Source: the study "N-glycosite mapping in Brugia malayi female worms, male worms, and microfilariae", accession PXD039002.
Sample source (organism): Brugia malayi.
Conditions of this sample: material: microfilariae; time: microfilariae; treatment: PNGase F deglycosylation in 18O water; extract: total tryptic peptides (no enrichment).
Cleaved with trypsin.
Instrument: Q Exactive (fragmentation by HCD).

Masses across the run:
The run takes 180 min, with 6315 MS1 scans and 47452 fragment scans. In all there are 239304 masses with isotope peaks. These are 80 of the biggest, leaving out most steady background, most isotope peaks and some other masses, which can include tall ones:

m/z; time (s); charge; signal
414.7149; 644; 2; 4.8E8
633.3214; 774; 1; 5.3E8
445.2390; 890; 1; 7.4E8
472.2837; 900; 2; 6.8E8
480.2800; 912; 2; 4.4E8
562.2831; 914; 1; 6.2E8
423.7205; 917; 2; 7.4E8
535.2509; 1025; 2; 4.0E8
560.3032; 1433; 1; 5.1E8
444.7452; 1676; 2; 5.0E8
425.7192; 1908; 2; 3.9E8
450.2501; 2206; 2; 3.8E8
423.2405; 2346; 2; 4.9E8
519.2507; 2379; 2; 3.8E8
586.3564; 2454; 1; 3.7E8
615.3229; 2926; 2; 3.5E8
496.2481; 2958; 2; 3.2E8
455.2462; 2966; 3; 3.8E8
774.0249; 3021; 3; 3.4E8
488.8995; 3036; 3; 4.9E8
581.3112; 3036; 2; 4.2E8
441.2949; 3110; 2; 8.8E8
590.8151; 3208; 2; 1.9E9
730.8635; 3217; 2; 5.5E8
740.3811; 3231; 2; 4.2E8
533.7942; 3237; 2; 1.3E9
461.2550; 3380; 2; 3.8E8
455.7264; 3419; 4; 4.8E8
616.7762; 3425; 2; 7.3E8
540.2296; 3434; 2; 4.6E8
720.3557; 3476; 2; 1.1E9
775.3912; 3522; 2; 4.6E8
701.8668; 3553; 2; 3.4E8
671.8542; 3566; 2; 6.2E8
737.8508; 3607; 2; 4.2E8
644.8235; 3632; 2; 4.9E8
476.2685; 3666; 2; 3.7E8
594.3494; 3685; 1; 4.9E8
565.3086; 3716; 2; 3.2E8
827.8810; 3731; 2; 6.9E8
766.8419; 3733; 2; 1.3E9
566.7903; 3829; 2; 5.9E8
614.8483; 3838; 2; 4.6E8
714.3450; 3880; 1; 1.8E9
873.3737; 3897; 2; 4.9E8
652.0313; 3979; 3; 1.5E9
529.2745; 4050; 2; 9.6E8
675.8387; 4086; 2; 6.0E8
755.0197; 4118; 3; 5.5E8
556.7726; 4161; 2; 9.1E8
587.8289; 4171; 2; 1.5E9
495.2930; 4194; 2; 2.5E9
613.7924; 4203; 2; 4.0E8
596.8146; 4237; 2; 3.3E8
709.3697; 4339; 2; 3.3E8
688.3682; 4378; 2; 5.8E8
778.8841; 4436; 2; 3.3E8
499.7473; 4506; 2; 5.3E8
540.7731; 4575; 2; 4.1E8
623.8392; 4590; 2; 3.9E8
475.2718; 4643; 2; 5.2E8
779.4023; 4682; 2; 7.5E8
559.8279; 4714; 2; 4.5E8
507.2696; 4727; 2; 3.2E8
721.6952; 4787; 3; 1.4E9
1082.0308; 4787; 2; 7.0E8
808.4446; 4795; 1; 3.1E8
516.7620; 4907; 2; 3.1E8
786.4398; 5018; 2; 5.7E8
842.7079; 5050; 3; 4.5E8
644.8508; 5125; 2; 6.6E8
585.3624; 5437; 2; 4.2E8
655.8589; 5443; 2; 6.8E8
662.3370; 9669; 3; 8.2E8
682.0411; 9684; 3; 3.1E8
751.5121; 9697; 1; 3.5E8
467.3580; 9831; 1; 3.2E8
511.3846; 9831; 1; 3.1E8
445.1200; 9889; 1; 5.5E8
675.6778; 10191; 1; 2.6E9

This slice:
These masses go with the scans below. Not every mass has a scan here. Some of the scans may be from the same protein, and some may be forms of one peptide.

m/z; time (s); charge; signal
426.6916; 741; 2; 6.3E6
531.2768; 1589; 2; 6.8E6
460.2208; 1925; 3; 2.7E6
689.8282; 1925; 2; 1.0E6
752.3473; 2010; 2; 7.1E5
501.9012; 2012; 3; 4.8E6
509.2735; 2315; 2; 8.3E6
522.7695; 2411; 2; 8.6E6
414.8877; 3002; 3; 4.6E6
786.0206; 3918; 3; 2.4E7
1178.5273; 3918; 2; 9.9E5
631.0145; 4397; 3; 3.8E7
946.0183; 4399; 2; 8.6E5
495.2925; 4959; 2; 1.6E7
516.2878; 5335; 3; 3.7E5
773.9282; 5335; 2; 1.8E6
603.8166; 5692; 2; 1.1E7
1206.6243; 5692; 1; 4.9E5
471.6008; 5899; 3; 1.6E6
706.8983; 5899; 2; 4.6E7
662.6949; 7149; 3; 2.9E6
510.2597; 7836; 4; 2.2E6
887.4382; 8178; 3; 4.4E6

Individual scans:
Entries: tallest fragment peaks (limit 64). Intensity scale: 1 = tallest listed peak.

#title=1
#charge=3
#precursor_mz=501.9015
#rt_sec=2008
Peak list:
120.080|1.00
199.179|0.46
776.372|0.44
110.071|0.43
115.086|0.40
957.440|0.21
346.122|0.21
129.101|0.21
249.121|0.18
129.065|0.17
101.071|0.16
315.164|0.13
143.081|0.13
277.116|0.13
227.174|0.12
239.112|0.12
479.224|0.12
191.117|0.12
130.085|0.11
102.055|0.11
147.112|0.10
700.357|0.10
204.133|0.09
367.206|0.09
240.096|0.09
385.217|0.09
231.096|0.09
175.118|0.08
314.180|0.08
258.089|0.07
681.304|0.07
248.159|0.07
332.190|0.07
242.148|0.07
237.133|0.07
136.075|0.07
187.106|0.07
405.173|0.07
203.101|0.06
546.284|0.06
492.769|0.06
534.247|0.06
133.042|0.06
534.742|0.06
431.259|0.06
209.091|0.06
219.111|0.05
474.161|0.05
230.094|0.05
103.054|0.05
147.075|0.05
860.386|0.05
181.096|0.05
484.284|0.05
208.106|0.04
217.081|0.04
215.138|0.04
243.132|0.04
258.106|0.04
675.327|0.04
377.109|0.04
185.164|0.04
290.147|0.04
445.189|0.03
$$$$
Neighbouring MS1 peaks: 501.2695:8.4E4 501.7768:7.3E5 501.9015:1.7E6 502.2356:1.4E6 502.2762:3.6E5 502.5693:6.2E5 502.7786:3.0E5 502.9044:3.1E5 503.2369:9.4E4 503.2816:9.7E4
Peaks accounted for: y1 +K (147.112); y2 +T (248.159); y3 +H (385.217); y4 +V (484.284); y6 +SE (700.357); y7 +C[+57.0215] (860.386); y8 +P (957.440); y8++ (479.224); y11++ +FEQ (681.304); b2 +AA (143.081); b3 +F (290.147); y1-H2O (129.101); y1-NH3 (130.085); y3-H2O (367.206); y9-H2O++ (534.247); y9-NH3++ (534.742); a2 (115.086); AF-CO internal (191.117); SE internal (217.081); AF internal (219.111); PC[+57.0215]-CO internal (230.094); VH internal (237.133); HT internal (239.112); EQ-H2O internal (240.096); FE-CO internal (249.121); PC[+57.0215] internal (258.089); EQ internal (258.106); FE internal (277.116); C[+57.0215]SE internal (377.109); FEQ internal (405.173); PC[+57.0215]SE internal (474.161); imm. Q (101.071); imm. E (102.055); imm. H (110.071); imm. F (120.080); imm. C(cam) (133.042)
Proposed peptide: AAFEQPC[+57.0215]SEVHTK
Probability: 99%
Looks chimeric with: LITEDVQGK (2+, m/z 501.78): y2 (204.133); b2 (227.174); y3 (332.190); y4 (431.259); y5 (546.284); y6 (675.327); y7 (776.372)

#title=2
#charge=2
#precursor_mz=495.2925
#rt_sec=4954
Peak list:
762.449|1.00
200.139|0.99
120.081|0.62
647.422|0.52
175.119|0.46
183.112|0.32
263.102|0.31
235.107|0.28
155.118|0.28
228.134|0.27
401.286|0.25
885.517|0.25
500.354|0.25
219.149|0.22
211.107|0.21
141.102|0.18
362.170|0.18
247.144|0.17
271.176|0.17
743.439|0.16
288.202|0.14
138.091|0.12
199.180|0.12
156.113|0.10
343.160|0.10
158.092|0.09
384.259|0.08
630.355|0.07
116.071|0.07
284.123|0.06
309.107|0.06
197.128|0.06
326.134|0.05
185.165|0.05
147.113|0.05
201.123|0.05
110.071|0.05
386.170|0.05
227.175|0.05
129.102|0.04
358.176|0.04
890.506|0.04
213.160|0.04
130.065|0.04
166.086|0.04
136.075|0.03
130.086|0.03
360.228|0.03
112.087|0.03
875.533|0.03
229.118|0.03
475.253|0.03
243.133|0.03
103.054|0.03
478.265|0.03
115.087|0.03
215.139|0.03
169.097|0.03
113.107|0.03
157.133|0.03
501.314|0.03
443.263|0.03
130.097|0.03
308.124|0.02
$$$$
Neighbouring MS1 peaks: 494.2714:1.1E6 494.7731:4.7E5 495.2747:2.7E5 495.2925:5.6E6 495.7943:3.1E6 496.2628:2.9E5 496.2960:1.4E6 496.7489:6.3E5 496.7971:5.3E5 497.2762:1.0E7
Peaks accounted for: y1 +R (175.119); y2 +I (288.202); y3 +I (401.286); y4 +V (500.354); y5 +F (647.422); y6 +D (762.449); y7 +L (875.533); b2 +NL (228.134); b3 +D (343.160); y1-NH3 (158.092); y2-NH3 (271.176); y3-NH3 (384.259); b2-NH3 (211.107); b3-NH3 (326.134); a2 (200.139); VI-CO internal (185.165); II-CO internal (199.180); LD-CO internal (201.123); VI internal (213.160); FV-CO internal (219.149); II internal (227.175); LD internal (229.118); DF-CO internal (235.107); FV internal (247.144); DF internal (263.102); FVI internal (360.228); DFV internal (362.170); LDFV internal (475.253); imm. R-NH3 (112.087); imm. F (120.081)
Proposed peptide: NLDFVIIR
Probability: 99%

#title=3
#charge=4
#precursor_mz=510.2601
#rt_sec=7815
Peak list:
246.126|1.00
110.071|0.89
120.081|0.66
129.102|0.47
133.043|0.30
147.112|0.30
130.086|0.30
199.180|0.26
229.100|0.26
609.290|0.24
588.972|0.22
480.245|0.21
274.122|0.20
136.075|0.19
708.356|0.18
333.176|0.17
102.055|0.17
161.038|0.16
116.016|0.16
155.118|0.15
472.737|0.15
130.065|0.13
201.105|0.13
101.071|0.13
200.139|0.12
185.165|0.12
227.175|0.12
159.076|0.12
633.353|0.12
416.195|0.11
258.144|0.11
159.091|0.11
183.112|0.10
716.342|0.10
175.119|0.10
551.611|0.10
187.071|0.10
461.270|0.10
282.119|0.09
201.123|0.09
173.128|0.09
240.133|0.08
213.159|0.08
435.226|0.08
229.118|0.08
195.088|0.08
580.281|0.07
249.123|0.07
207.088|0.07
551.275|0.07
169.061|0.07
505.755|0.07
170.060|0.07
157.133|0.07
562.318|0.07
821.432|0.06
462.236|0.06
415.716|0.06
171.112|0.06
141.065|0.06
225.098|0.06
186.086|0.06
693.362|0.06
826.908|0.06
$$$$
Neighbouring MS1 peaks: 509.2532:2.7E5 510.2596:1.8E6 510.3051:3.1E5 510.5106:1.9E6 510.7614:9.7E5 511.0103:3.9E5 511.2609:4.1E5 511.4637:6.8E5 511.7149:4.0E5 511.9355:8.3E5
Peaks accounted for: y1 +K (147.112); y3 +GE (333.176); y4 +F (480.245); y5 +E (609.290); y6 +V (708.356); y7 +L (821.432); y15+++ (551.275); y16+++ +L (588.972); b2 +C[+57.0215]L (274.122); y1-H2O (129.102); y1-NH3 (130.086); y2-H2O (258.144); y4-H2O (462.236); a1 (133.043); a2 (246.126); p-H2O++++ (505.755); GE-CO internal (159.076); GE-H2O internal (169.061); LG internal (171.112); LV-CO internal (185.165); GQ internal (186.086); GE internal (187.071); HG internal (195.088); LL-CO internal (199.180); VE-CO internal (201.123); SH-H2O internal (207.088); LV internal (213.159); SH internal (225.098); LL internal (227.175); VE internal (229.118); SHG internal (282.119); imm. Q (101.071); imm. E (102.055); imm. H (110.071); imm. F (120.081); y15+++ iso1 (551.611)
Proposed peptide: C[+57.0215]LLGQSHGIHNLVEFGEK
Probability: 90%

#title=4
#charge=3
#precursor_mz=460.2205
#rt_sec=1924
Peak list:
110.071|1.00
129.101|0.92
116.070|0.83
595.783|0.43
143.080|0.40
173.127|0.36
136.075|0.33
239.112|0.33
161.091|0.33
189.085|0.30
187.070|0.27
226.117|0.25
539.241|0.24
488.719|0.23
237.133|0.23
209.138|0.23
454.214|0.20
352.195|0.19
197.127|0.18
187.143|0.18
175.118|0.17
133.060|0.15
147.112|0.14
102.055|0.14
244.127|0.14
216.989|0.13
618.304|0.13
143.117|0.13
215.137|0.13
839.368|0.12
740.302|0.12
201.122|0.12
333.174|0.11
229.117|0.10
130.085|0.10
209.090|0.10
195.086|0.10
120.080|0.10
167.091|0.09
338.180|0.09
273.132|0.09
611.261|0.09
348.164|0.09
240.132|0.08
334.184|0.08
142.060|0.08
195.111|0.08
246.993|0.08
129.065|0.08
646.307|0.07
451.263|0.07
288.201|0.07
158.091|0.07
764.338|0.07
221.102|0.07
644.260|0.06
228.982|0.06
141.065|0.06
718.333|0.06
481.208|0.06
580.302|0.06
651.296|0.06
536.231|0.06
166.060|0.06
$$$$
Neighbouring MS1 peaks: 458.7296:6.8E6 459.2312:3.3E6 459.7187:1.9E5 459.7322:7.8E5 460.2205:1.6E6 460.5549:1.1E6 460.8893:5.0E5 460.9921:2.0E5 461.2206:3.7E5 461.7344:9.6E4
Peaks accounted for: y3 +KEG (333.174); y3++ (167.091); y5 +YD (611.261); y6 +E (740.302); y7 +V (839.368); y8++ +H (488.719); y9++ +T (539.241); y10++ +L (595.783); y11++ +T (646.307); b2 +ST (189.085); y2-H2O (187.070); a2 (161.091); p-H2O+++ (454.214); LTH-H2O internal (334.184); THV internal (338.180); LTH internal (352.195); LTHV internal (451.263); EYDK internal (536.231); imm. E (102.055); imm. H (110.071); imm. Y (136.075)
Proposed peptide: STLTHVEYDKEG
Probability: 99%

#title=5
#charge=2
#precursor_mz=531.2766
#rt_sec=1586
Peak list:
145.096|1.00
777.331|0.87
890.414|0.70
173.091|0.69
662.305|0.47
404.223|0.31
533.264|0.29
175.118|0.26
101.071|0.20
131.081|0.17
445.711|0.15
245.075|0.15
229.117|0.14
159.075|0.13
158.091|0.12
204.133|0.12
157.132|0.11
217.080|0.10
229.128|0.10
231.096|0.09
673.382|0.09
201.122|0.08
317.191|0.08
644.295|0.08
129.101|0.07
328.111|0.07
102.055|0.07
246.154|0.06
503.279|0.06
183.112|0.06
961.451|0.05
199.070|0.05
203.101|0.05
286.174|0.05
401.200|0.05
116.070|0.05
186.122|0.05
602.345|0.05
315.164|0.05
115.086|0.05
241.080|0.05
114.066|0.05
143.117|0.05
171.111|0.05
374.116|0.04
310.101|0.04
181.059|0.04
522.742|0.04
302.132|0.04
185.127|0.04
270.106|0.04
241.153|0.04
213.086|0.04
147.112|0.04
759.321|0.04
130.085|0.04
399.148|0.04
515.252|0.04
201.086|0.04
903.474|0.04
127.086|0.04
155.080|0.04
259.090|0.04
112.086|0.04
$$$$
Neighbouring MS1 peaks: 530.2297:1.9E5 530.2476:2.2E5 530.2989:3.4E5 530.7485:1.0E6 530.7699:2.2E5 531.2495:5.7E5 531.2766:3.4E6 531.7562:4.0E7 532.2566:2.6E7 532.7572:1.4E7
Peaks accounted for: y1 +K (147.112); y2 +G (204.133); y5 +VAE (503.279); y6 +V (602.345); y7 +A (673.382); y9 +TE (903.474); b2 +SA (159.075); y1-H2O (129.101); y1-NH3 (130.085); y2-H2O (186.122); y3-H2O (315.164); a2 (131.081); imm. E (102.055)
Proposed peptide: SATEAVVAEGK
Probability: 90%

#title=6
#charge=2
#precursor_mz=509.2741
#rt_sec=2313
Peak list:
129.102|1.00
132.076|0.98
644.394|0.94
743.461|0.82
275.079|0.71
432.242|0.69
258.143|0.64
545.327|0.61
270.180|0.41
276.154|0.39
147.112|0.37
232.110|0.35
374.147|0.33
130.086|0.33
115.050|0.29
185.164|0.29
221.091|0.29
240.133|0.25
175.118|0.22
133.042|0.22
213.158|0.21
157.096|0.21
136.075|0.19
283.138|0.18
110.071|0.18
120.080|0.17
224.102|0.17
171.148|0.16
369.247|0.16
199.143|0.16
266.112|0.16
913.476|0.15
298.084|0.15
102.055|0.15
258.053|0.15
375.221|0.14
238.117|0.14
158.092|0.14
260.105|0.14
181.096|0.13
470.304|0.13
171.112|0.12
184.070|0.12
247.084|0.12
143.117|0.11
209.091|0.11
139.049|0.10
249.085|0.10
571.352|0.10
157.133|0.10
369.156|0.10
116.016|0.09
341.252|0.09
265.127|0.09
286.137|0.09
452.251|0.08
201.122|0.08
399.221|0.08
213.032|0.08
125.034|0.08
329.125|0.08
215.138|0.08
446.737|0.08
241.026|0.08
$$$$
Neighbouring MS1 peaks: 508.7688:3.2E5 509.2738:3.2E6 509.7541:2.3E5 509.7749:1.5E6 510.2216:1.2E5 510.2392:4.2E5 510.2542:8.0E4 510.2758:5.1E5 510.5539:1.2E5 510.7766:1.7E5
Peaks accounted for: y1 +K (147.112); y2 +E (276.154); y3 +V (375.221); y4 +G (432.242); y5 +I (545.327); y6 +V (644.394); y7 +V (743.461); y8++ +C[+57.0215] (452.251); b2 +NC[+57.0215] (275.079); b3 +V (374.147); y1-H2O (129.102); y1-NH3 (130.086); y2-H2O (258.143); b2-NH3 (258.053); a2 (247.084); IG-CO internal (143.117); GV internal (157.096); IG internal (171.112); VV-CO internal (171.148); VI-CO internal (185.164); VV internal (199.143); VI internal (213.158); C[+57.0215]V-CO internal (232.110); C[+57.0215]V internal (260.105); VIG internal (270.180); GVE internal (286.137); VVIG internal (369.247); IGVE internal (399.221); imm. E (102.055); imm. C(cam) (133.042)
Proposed peptide: NC[+57.0215]VVIGVEK
Probability: 99%

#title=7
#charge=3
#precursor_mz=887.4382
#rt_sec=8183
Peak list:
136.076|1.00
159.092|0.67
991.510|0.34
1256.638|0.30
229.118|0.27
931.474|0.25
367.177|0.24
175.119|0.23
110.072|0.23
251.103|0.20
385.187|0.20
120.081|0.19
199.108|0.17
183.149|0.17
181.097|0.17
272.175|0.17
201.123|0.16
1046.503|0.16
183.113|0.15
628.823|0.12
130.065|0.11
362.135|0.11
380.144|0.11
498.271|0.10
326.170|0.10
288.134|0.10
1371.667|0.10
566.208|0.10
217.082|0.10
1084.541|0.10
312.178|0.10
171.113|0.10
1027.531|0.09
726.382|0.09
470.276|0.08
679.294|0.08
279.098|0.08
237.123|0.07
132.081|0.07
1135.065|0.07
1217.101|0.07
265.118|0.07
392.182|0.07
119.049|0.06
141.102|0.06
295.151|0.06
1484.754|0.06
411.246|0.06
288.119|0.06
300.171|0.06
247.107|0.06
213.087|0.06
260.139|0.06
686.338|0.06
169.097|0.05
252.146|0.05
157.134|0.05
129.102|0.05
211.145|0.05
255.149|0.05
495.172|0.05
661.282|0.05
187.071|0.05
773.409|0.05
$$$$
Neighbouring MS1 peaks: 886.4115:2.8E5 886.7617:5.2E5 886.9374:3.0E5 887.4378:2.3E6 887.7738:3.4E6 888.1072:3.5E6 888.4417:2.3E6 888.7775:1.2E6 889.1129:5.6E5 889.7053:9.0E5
Peaks accounted for: y1 +R (175.119); y2 +H (312.178); y3 +V (411.246); y6 +TNF (773.409); y8 +GT (931.474); y9 +D (1046.503); y11 +PI (1256.638); y11++ (628.823); y12 +D (1371.667); y12++ (686.338); y13 +I (1484.754); y17++ (991.510); y19++ +DA (1084.541); y20++ +T (1135.065); b2 +ID (229.118); b3 +Y (392.182); b6 +TDA (679.294); y2-NH3 (295.151); b6-H2O (661.282); a2 (201.123); AP-CO internal (141.102); AP internal (169.097); PT-CO internal (171.113); PT-H2O internal (181.097); PI-CO internal (183.149); DA internal (187.071); PT internal (199.108); PI internal (211.145); DP internal (213.087); TD internal (217.082); YT-CO internal (237.123); YT-H2O internal (247.107); DY-CO internal (251.103); TW-CO internal (260.139); YT internal (265.118); WI-CO internal (272.175); DY internal (279.098); TDA internal (288.119); TW internal (288.134); WI internal (300.171); IDP internal (326.170); DYT-H2O internal (362.135); PTW-H2O internal (367.177); DYT internal (380.144); PTW internal (385.187); DYTD internal (495.172); PTWI internal (498.271); PTWIID internal (726.382); imm. H (110.072); imm. F (120.081); imm. Y (136.076); imm. W (159.092)
Proposed peptide: IDYTDAPTWIIDPIDGTTNFVHR
Probability: 99%

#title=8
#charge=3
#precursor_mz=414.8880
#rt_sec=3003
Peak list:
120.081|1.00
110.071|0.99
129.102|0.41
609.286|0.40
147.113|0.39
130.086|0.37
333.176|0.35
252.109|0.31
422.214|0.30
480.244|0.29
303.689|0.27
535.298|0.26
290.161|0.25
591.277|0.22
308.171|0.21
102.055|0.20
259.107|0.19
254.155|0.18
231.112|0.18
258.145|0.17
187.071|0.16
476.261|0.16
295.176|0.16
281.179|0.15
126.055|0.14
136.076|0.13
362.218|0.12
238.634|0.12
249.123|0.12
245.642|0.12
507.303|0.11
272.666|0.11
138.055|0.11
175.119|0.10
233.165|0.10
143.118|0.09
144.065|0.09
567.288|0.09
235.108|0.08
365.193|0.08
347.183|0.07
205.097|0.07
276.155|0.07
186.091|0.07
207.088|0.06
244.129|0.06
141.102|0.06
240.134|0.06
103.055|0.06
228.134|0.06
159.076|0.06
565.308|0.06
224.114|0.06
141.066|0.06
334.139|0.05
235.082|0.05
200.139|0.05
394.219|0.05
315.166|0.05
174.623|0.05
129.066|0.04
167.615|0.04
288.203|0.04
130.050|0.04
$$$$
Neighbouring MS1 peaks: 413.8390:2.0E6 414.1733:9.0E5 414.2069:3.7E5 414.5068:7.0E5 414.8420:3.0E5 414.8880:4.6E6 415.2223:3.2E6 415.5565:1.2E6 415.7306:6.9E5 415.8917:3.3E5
Against scan 3, this peptide measures about 795.37 Da lighter. The peaks in common include scan 3's y1, y3, y4 and y5.
Peaks accounted for: y1 +K (147.113); y2 +E (276.155); y3 +G (333.176); y4 +F (480.244); y5 +E (609.286); b3 +GIH (308.171); b4 +N (422.214); b5 +L (535.298); y1-H2O (129.102); y1-NH3 (130.086); y2-H2O (258.145); y3-H2O (315.166); y5-H2O (591.277); b3-H2O (290.161); a2 (143.118); a4 (394.219); a5 (507.303); GE-CO internal (159.076); GE internal (187.071); NL-CO internal (200.139); FG internal (205.097); HN-CO internal (224.114); NL internal (228.134); HN internal (252.109); EFG internal (334.139); IHN internal (365.193); imm. E (102.055); imm. H (110.071); imm. F (120.081)
Proposed peptide: GIHNLVEFGEK
Probability: 99%

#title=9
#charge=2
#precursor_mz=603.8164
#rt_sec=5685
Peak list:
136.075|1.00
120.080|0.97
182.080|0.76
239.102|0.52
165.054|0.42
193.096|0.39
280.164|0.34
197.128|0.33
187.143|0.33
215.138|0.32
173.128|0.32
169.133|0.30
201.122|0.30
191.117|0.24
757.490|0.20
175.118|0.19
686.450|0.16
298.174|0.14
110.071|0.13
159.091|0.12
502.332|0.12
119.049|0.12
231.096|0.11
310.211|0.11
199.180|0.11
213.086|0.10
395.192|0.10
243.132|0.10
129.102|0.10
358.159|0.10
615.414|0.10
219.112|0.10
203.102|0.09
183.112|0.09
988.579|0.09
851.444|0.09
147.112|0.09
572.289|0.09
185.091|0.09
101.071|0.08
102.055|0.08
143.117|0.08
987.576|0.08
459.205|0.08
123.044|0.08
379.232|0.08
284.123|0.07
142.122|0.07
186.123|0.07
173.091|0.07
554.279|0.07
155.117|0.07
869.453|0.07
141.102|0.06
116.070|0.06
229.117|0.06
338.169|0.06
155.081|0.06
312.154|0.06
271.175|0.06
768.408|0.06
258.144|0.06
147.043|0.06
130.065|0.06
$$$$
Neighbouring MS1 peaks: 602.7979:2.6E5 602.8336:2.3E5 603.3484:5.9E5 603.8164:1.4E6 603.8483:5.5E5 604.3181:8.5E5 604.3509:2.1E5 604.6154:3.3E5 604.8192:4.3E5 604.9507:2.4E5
Peaks accounted for: y1 +Y (182.080); y2 +G (239.102); y3 +V (338.169); b2 +LT (215.138); b5 +LED (572.289); b7 +PV (768.408); b8 +T (869.453); b2-H2O (197.128); b3-H2O (310.211); b5-H2O (554.279); b8-H2O (851.444); a2 (187.143); TVG internal (258.144); PVT-H2O internal (280.164); PVT internal (298.174); DPV internal (312.154); LED internal (358.159); TLED internal (459.205); imm. E (102.055); imm. Y (136.075)
Proposed peptide: LTLEDPVTVGY
Probability: 99%

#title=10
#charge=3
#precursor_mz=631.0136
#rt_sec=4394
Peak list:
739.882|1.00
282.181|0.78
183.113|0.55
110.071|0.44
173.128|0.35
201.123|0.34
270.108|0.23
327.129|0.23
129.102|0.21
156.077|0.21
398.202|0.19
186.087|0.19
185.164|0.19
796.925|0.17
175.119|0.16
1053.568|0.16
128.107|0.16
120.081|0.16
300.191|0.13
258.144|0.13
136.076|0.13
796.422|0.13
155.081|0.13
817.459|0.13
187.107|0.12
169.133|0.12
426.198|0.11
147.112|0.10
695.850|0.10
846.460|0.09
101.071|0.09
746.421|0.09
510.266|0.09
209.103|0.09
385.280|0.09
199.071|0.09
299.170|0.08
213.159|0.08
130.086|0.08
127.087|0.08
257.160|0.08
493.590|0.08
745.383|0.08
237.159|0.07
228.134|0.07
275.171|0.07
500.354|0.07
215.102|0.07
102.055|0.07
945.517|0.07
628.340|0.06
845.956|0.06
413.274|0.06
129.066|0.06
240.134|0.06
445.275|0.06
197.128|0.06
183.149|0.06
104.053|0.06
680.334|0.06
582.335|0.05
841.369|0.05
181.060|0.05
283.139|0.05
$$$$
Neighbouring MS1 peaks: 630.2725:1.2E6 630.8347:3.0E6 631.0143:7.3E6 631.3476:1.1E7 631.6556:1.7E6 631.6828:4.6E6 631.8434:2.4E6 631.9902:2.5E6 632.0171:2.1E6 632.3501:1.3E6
Peaks accounted for: y1 +K (147.112); y2 +Q (275.171); y4 +AV (445.275); y5 +H (582.335); y10 (1053.568); y15++ (739.882); y16++ +I (796.422); y17++ +V (845.956); b2 +VT (201.123); b3 +V (300.191); b4 +I (413.274); y1-H2O (129.102); y1-NH3 (130.086); y2-H2O (257.160); y2-NH3 (258.144); b2-H2O (183.113); b3-H2O (282.181); a2 (173.128); a4 (385.280); PG-CO internal (127.087); GA internal (129.066); PG internal (155.081); VI-CO internal (185.164); HA internal (209.103); VI internal (213.159); VQ internal (228.134); PGD internal (270.108); AVQ internal (299.170); PGDG internal (327.129); PGDGV internal (426.198); imm. Q (101.071); imm. E (102.055); imm. H (110.071); y16++ iso1 (796.925); y17++ iso1 (846.460)
Proposed peptide: VTVIPGDGVGAELTHAVQK
Probability: 90%

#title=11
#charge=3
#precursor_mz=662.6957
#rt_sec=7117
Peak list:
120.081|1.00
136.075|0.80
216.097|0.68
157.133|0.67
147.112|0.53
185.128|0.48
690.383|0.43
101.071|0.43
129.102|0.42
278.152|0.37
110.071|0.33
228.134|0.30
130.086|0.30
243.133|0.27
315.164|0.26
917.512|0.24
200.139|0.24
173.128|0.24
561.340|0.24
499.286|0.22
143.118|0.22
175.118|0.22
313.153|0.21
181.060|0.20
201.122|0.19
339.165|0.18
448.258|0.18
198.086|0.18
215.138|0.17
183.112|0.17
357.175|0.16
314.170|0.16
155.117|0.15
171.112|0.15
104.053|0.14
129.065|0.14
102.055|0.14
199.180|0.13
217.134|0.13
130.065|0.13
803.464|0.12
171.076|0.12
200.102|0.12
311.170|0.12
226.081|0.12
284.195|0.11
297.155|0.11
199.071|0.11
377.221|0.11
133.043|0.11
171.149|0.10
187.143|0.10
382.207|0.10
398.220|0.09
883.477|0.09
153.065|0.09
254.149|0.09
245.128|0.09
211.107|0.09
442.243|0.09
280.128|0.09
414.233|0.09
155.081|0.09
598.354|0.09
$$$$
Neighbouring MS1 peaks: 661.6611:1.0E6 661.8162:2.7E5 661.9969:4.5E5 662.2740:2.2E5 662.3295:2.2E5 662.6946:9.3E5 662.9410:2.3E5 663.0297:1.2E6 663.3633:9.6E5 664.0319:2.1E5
Peaks accounted for: y1 +K (147.112); y2 +M (278.152); y3 +V (377.221); y4 +A (448.258); y5 +I (561.340); y6 +E (690.383); y7 +I (803.464); y8 +N (917.512); b2 +AL (185.128); b5 +SQV (499.286); b6 +V (598.354); y1-H2O (129.102); y1-NH3 (130.086); b3-H2O (254.149); b4-H2O (382.207); a2 (157.133); SGA-H2O internal (198.086); SGA internal (216.097); IAV internal (284.195); SQV-H2O internal (297.155); EIA internal (314.170); SQV internal (315.164); NIE-H2O internal (339.165); NIE internal (357.175); SQVV internal (414.233); imm. Q (101.071); imm. E (102.055); imm. M (104.053)
Proposed peptide: ALSQVVQSGAQNIEIAVMK
Probability: 99%

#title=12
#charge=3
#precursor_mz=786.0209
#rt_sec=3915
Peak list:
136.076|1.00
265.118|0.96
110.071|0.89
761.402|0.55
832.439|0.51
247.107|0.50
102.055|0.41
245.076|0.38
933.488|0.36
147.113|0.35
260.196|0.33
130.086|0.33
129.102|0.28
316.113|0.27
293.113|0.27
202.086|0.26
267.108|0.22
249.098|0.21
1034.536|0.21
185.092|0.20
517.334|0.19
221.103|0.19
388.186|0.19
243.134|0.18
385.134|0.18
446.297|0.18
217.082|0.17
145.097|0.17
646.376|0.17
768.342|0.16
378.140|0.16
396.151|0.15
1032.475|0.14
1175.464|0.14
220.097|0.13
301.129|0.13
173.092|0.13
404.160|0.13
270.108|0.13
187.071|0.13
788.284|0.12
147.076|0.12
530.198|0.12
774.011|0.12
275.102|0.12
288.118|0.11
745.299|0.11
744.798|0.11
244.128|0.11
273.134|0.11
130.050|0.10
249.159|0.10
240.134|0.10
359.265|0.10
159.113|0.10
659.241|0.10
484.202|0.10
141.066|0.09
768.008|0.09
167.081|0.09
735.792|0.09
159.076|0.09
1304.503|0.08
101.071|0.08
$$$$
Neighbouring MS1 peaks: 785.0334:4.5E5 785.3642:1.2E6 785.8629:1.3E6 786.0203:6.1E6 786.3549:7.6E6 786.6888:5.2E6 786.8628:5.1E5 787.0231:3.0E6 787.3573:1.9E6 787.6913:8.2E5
Peaks accounted for: y1 +K (147.113); y2 +L (260.196); y3 +V (359.265); y4 +S (446.297); y5 +A (517.334); y6 +E (646.376); y7 +D (761.402); y8 +A (832.439); y9 +T (933.488); y10 +T (1034.536); y18++ (1032.475); b2 +EY (293.113); y1-H2O (129.102); y1-NH3 (130.086); b2-H2O (275.102); b3-H2O (388.186); b9-H2O (1175.464); b10-H2O (1304.503); a1 (102.055); a2 (265.118); AS-H2O internal (141.066); TA-CO internal (145.097); AS internal (159.076); TA internal (173.092); AD internal (187.071); DE-CO internal (217.082); LE internal (243.134); DE internal (245.076); EH-H2O internal (249.098); EH internal (267.108); TAD-H2O internal (270.108); HY-CO internal (273.134); TAD internal (288.118); HY internal (301.129); ADE internal (316.113); EEH-H2O internal (378.140); EEH internal (396.151); HYND internal (530.198); imm. H (110.071); imm. Y (136.076)
Proposed peptide: EYLEEHYNDETTADEASVLK
Probability: 99%

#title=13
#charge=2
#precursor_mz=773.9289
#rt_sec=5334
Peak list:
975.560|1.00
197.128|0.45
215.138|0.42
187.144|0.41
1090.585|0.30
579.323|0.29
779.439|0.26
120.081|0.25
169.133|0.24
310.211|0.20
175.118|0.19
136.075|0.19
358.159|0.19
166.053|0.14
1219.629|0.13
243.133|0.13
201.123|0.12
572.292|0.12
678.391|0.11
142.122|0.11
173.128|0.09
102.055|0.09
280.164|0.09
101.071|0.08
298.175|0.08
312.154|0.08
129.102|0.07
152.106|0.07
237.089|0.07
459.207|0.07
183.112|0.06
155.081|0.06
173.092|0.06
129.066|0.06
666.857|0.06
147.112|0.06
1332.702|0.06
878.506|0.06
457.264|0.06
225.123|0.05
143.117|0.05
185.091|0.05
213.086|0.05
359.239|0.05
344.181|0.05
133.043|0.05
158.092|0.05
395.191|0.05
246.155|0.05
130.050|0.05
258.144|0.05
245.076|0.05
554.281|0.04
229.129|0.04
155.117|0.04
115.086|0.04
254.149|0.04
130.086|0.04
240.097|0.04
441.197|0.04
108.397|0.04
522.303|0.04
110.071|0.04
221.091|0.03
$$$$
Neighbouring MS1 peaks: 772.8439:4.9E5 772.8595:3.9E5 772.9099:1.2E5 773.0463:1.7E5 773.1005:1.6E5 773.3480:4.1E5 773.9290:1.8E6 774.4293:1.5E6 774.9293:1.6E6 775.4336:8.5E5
Compared with scan 9, this peptide measures about 340.22 Da heavier. The peaks in common include that scan's b2 and b5. Shifted by that mass: scan 9's y1 to 522.303 (y4 here), y2 to 579.323 (y5 here), y3 to 678.391 (y6 here).
Peaks accounted for: y1 +R (175.118); y2 +A (246.155); y3 +I (359.239); y4 +Y (522.303); y5 +G (579.323); y6 +V (678.391); y7 +T (779.439); y8 +V (878.506); y9 +P (975.560); y10 +D (1090.585); y11 +E (1219.629); y12 +L (1332.702); y12++ (666.857); b2 +LT (215.138); b4 +LE (457.264); b5 +D (572.292); y1-NH3 (158.092); y2-NH3 (229.129); b2-H2O (197.128); b3-H2O (310.211); b5-H2O (554.281); a2 (187.144); VT-CO internal (173.128); VT-H2O internal (183.112); DP-CO internal (185.091); VT internal (201.123); DP internal (213.086); GY internal (221.091); LE-H2O internal (225.123); LE internal (243.133); ED internal (245.076); TVG internal (258.144); PVT-H2O internal (280.164); PVT internal (298.175); DPV internal (312.154); TLE internal (344.181); LED internal (358.159); EDPV internal (441.197); TLED internal (459.207); imm. E (102.055); imm. Y (136.075)
Proposed peptide: LTLEDPVTVGYIAR
Probability: 99%

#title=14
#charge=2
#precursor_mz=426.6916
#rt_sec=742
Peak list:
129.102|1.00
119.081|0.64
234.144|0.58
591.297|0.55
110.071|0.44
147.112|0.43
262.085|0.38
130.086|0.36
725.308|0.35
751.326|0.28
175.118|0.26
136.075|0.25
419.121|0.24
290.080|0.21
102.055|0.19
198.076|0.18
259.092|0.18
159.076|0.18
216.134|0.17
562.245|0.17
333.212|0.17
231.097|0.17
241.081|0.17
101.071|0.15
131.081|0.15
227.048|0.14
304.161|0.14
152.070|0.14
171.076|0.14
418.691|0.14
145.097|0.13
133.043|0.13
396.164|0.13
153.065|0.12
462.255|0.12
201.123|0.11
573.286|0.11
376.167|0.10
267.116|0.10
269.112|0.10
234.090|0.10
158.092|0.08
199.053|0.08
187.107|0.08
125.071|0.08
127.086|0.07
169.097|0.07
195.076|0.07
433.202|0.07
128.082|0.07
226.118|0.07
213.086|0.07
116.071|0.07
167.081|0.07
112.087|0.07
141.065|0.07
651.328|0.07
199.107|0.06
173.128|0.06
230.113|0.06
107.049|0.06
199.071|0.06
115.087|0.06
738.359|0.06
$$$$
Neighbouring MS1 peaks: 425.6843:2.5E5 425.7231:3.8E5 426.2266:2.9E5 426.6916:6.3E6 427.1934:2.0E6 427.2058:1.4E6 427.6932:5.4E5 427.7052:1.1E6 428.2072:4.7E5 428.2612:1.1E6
Peaks accounted for: y1 +K (147.112); y2 +S (234.144); y3 +V (333.212); y4 +E (462.255); y5 +E (591.297); y6 +C[+57.0215] (751.326); y6++ (376.167); b2 +TC[+57.0215] (262.085); y1-H2O (129.102); y1-NH3 (130.086); y2-H2O (216.134); y5-H2O (573.286); a2 (234.090); C[+57.0215]EE internal (419.121); imm. E (102.055); imm. C(cam) (133.043)
Proposed peptide: TC[+57.0215]EEVSK
Probability: 99%

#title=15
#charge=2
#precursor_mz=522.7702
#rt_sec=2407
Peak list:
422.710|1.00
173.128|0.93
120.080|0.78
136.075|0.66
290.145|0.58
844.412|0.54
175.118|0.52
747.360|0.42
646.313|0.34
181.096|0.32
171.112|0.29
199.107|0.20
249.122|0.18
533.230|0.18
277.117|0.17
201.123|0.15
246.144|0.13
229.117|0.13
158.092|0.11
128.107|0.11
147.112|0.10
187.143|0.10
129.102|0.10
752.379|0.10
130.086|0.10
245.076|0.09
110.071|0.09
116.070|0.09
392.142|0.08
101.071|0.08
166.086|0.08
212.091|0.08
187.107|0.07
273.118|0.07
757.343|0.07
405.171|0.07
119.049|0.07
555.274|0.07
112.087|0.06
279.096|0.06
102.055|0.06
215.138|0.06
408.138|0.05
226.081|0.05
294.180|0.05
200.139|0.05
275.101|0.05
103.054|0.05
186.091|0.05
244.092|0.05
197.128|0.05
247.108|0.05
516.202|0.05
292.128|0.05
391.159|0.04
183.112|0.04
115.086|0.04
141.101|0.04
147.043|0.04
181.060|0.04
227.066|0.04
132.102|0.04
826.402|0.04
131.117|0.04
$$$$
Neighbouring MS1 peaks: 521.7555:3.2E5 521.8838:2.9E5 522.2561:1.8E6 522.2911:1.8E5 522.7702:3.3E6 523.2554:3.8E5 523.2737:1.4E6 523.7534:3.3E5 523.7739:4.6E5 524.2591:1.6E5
Peaks accounted for: y1 +R (175.118); y2 +D (290.145); y3 +D (405.171); y4 +Q (533.230); y5 +L (646.313); y6 +T (747.360); y7 +P (844.412); y7++ (422.710); b2 +SI (201.123); y1-NH3 (158.092); y2-NH3 (273.118); y4-NH3 (516.202); y7-H2O (826.402); b2-H2O (183.112); a2 (173.128); PT-CO internal (171.112); PT-H2O internal (181.096); TL-CO internal (187.143); TL-H2O internal (197.128); PT internal (199.107); TL internal (215.138); QD internal (244.092); PTLQD internal (555.274); imm. Q (101.071); imm. R-NH3 (112.087)
Proposed peptide: SIPTLQDDR
Probability: 99%

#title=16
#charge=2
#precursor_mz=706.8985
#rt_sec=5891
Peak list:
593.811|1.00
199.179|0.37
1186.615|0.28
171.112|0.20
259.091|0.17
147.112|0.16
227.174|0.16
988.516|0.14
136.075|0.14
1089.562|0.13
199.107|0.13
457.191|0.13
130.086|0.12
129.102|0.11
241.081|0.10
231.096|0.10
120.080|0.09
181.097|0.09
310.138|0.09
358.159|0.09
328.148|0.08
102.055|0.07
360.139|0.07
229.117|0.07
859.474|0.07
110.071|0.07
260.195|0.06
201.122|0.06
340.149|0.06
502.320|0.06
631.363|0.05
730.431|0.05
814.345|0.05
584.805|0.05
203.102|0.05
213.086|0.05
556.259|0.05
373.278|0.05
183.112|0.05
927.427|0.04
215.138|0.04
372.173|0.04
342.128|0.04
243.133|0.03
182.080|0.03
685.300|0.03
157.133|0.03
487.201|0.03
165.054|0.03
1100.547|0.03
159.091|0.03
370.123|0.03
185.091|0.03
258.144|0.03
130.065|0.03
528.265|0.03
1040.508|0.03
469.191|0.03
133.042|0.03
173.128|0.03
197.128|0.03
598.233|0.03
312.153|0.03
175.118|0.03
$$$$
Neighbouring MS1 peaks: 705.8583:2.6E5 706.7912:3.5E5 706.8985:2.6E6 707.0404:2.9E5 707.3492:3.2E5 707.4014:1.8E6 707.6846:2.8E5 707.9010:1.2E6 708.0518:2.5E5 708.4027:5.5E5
Peaks accounted for: y1 +K (147.112); y2 +I (260.195); y3 +L (373.278); y4 +E (502.320); y5 +E (631.363); y6 +V (730.431); y7 +E (859.474); y8 +E (988.516); y9 +T (1089.562); y10 +P (1186.615); y10++ (593.811); b2 +IL (227.174); b9 (1040.508); y1-H2O (129.102); y1-NH3 (130.086); y10-H2O++ (584.805); a2 (199.179); PT-CO internal (171.112); PT-H2O internal (181.097); PT internal (199.107); EV-CO internal (201.122); TE-CO internal (203.102); TE-H2O internal (213.086); EL-CO internal (215.138); EV internal (229.117); TE internal (231.096); EE-H2O internal (241.081); EL internal (243.133); EE internal (259.091); PTE-H2O internal (310.138); PTE internal (328.148); EEV-H2O internal (340.149); TEE-H2O internal (342.128); EEV internal (358.159); TEE internal (360.139); EEL internal (372.173); PTEE internal (457.191); EEVE internal (487.201); PTEEV internal (556.259); PTEEVE internal (685.300); imm. E (102.055)
Proposed peptide: ILPTEEVEELIK
Probability: 99%

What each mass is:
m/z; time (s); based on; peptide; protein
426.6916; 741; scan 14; TC[+57.0215]EEVSK; bma-idhb-1
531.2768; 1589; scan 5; SATEAVVAEGK; bma-idhb-1
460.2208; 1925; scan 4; STLTHVEYDKEG; Inositol-1-monophosphatase (A0A1I9G5X7)
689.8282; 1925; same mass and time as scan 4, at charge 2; STLTHVEYDKEG; Inositol-1-monophosphatase (A0A1I9G5X7)
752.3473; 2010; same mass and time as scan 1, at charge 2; AAFEQPC[+57.0215]SEVHTK; Inositol-1-monophosphatase (A0A1I9G5X7)
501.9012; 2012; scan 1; AAFEQPC[+57.0215]SEVHTK; Inositol-1-monophosphatase (A0A1I9G5X7)
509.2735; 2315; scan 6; NC[+57.0215]VVIGVEK; bma-pas-4
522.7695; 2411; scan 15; SIPTLQDDR; bma-pas-4
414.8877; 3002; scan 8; GIHNLVEFGEK; Inositol-1-monophosphatase (A0A1I9G5X7)
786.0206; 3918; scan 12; EYLEEHYNDETTADEASVLK; bma-pas-4
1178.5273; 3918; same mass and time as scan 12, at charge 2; EYLEEHYNDETTADEASVLK; bma-pas-4
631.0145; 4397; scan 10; VTVIPGDGVGAELTHAVQK; bma-idhb-1
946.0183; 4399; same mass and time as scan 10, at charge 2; VTVIPGDGVGAELTHAVQK; bma-idhb-1
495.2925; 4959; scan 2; NLDFVIIR; bma-idhb-1
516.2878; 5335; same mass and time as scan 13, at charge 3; LTLEDPVTVGYIAR; bma-pas-4
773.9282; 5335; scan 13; LTLEDPVTVGYIAR; bma-pas-4
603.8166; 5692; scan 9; LTLEDPVTVGY; bma-pas-4
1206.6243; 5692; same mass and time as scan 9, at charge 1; LTLEDPVTVGY; bma-pas-4
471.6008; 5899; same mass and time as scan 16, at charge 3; ILPTEEVEELIK; bma-pas-4
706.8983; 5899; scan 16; ILPTEEVEELIK; bma-pas-4
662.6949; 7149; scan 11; ALSQVVQSGAQNIEIAVMK; bma-pas-4
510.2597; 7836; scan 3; C[+57.0215]LLGQSHGIHNLVEFGEK; Inositol-1-monophosphatase (A0A1I9G5X7)
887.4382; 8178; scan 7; IDYTDAPTWIIDPIDGTTNFVHR; Inositol-1-monophosphatase (A0A1I9G5X7)

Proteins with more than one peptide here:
- Scans 1, 3, 4, 7 and 8: 5 peptides of Inositol-1-monophosphatase (Bm3350, A0A1I9G5X7). These scans cover residues 65-77, 120-142, 198-215 and 309-320 of its 320 residues.
- Scans 2, 5, 10 and 14: 4 peptides of Isocitrate dehydrogenase [NAD] subunit, mitochondrial (bma-idhb-1, A0A0H5S228). These scans cover residues 37-55, 146-153, 221-227 and 336-346 of its 371 residues.
- Scans 6, 9, 11, 12, 13, 15 and 16: 7 peptides of Proteasome subunit alpha type (bma-pas-4, A0A0I9NAI0). These scans cover residues 40-48, 50-58, 97-110, 171-190, 195-213 and 226-237 of its 258 residues.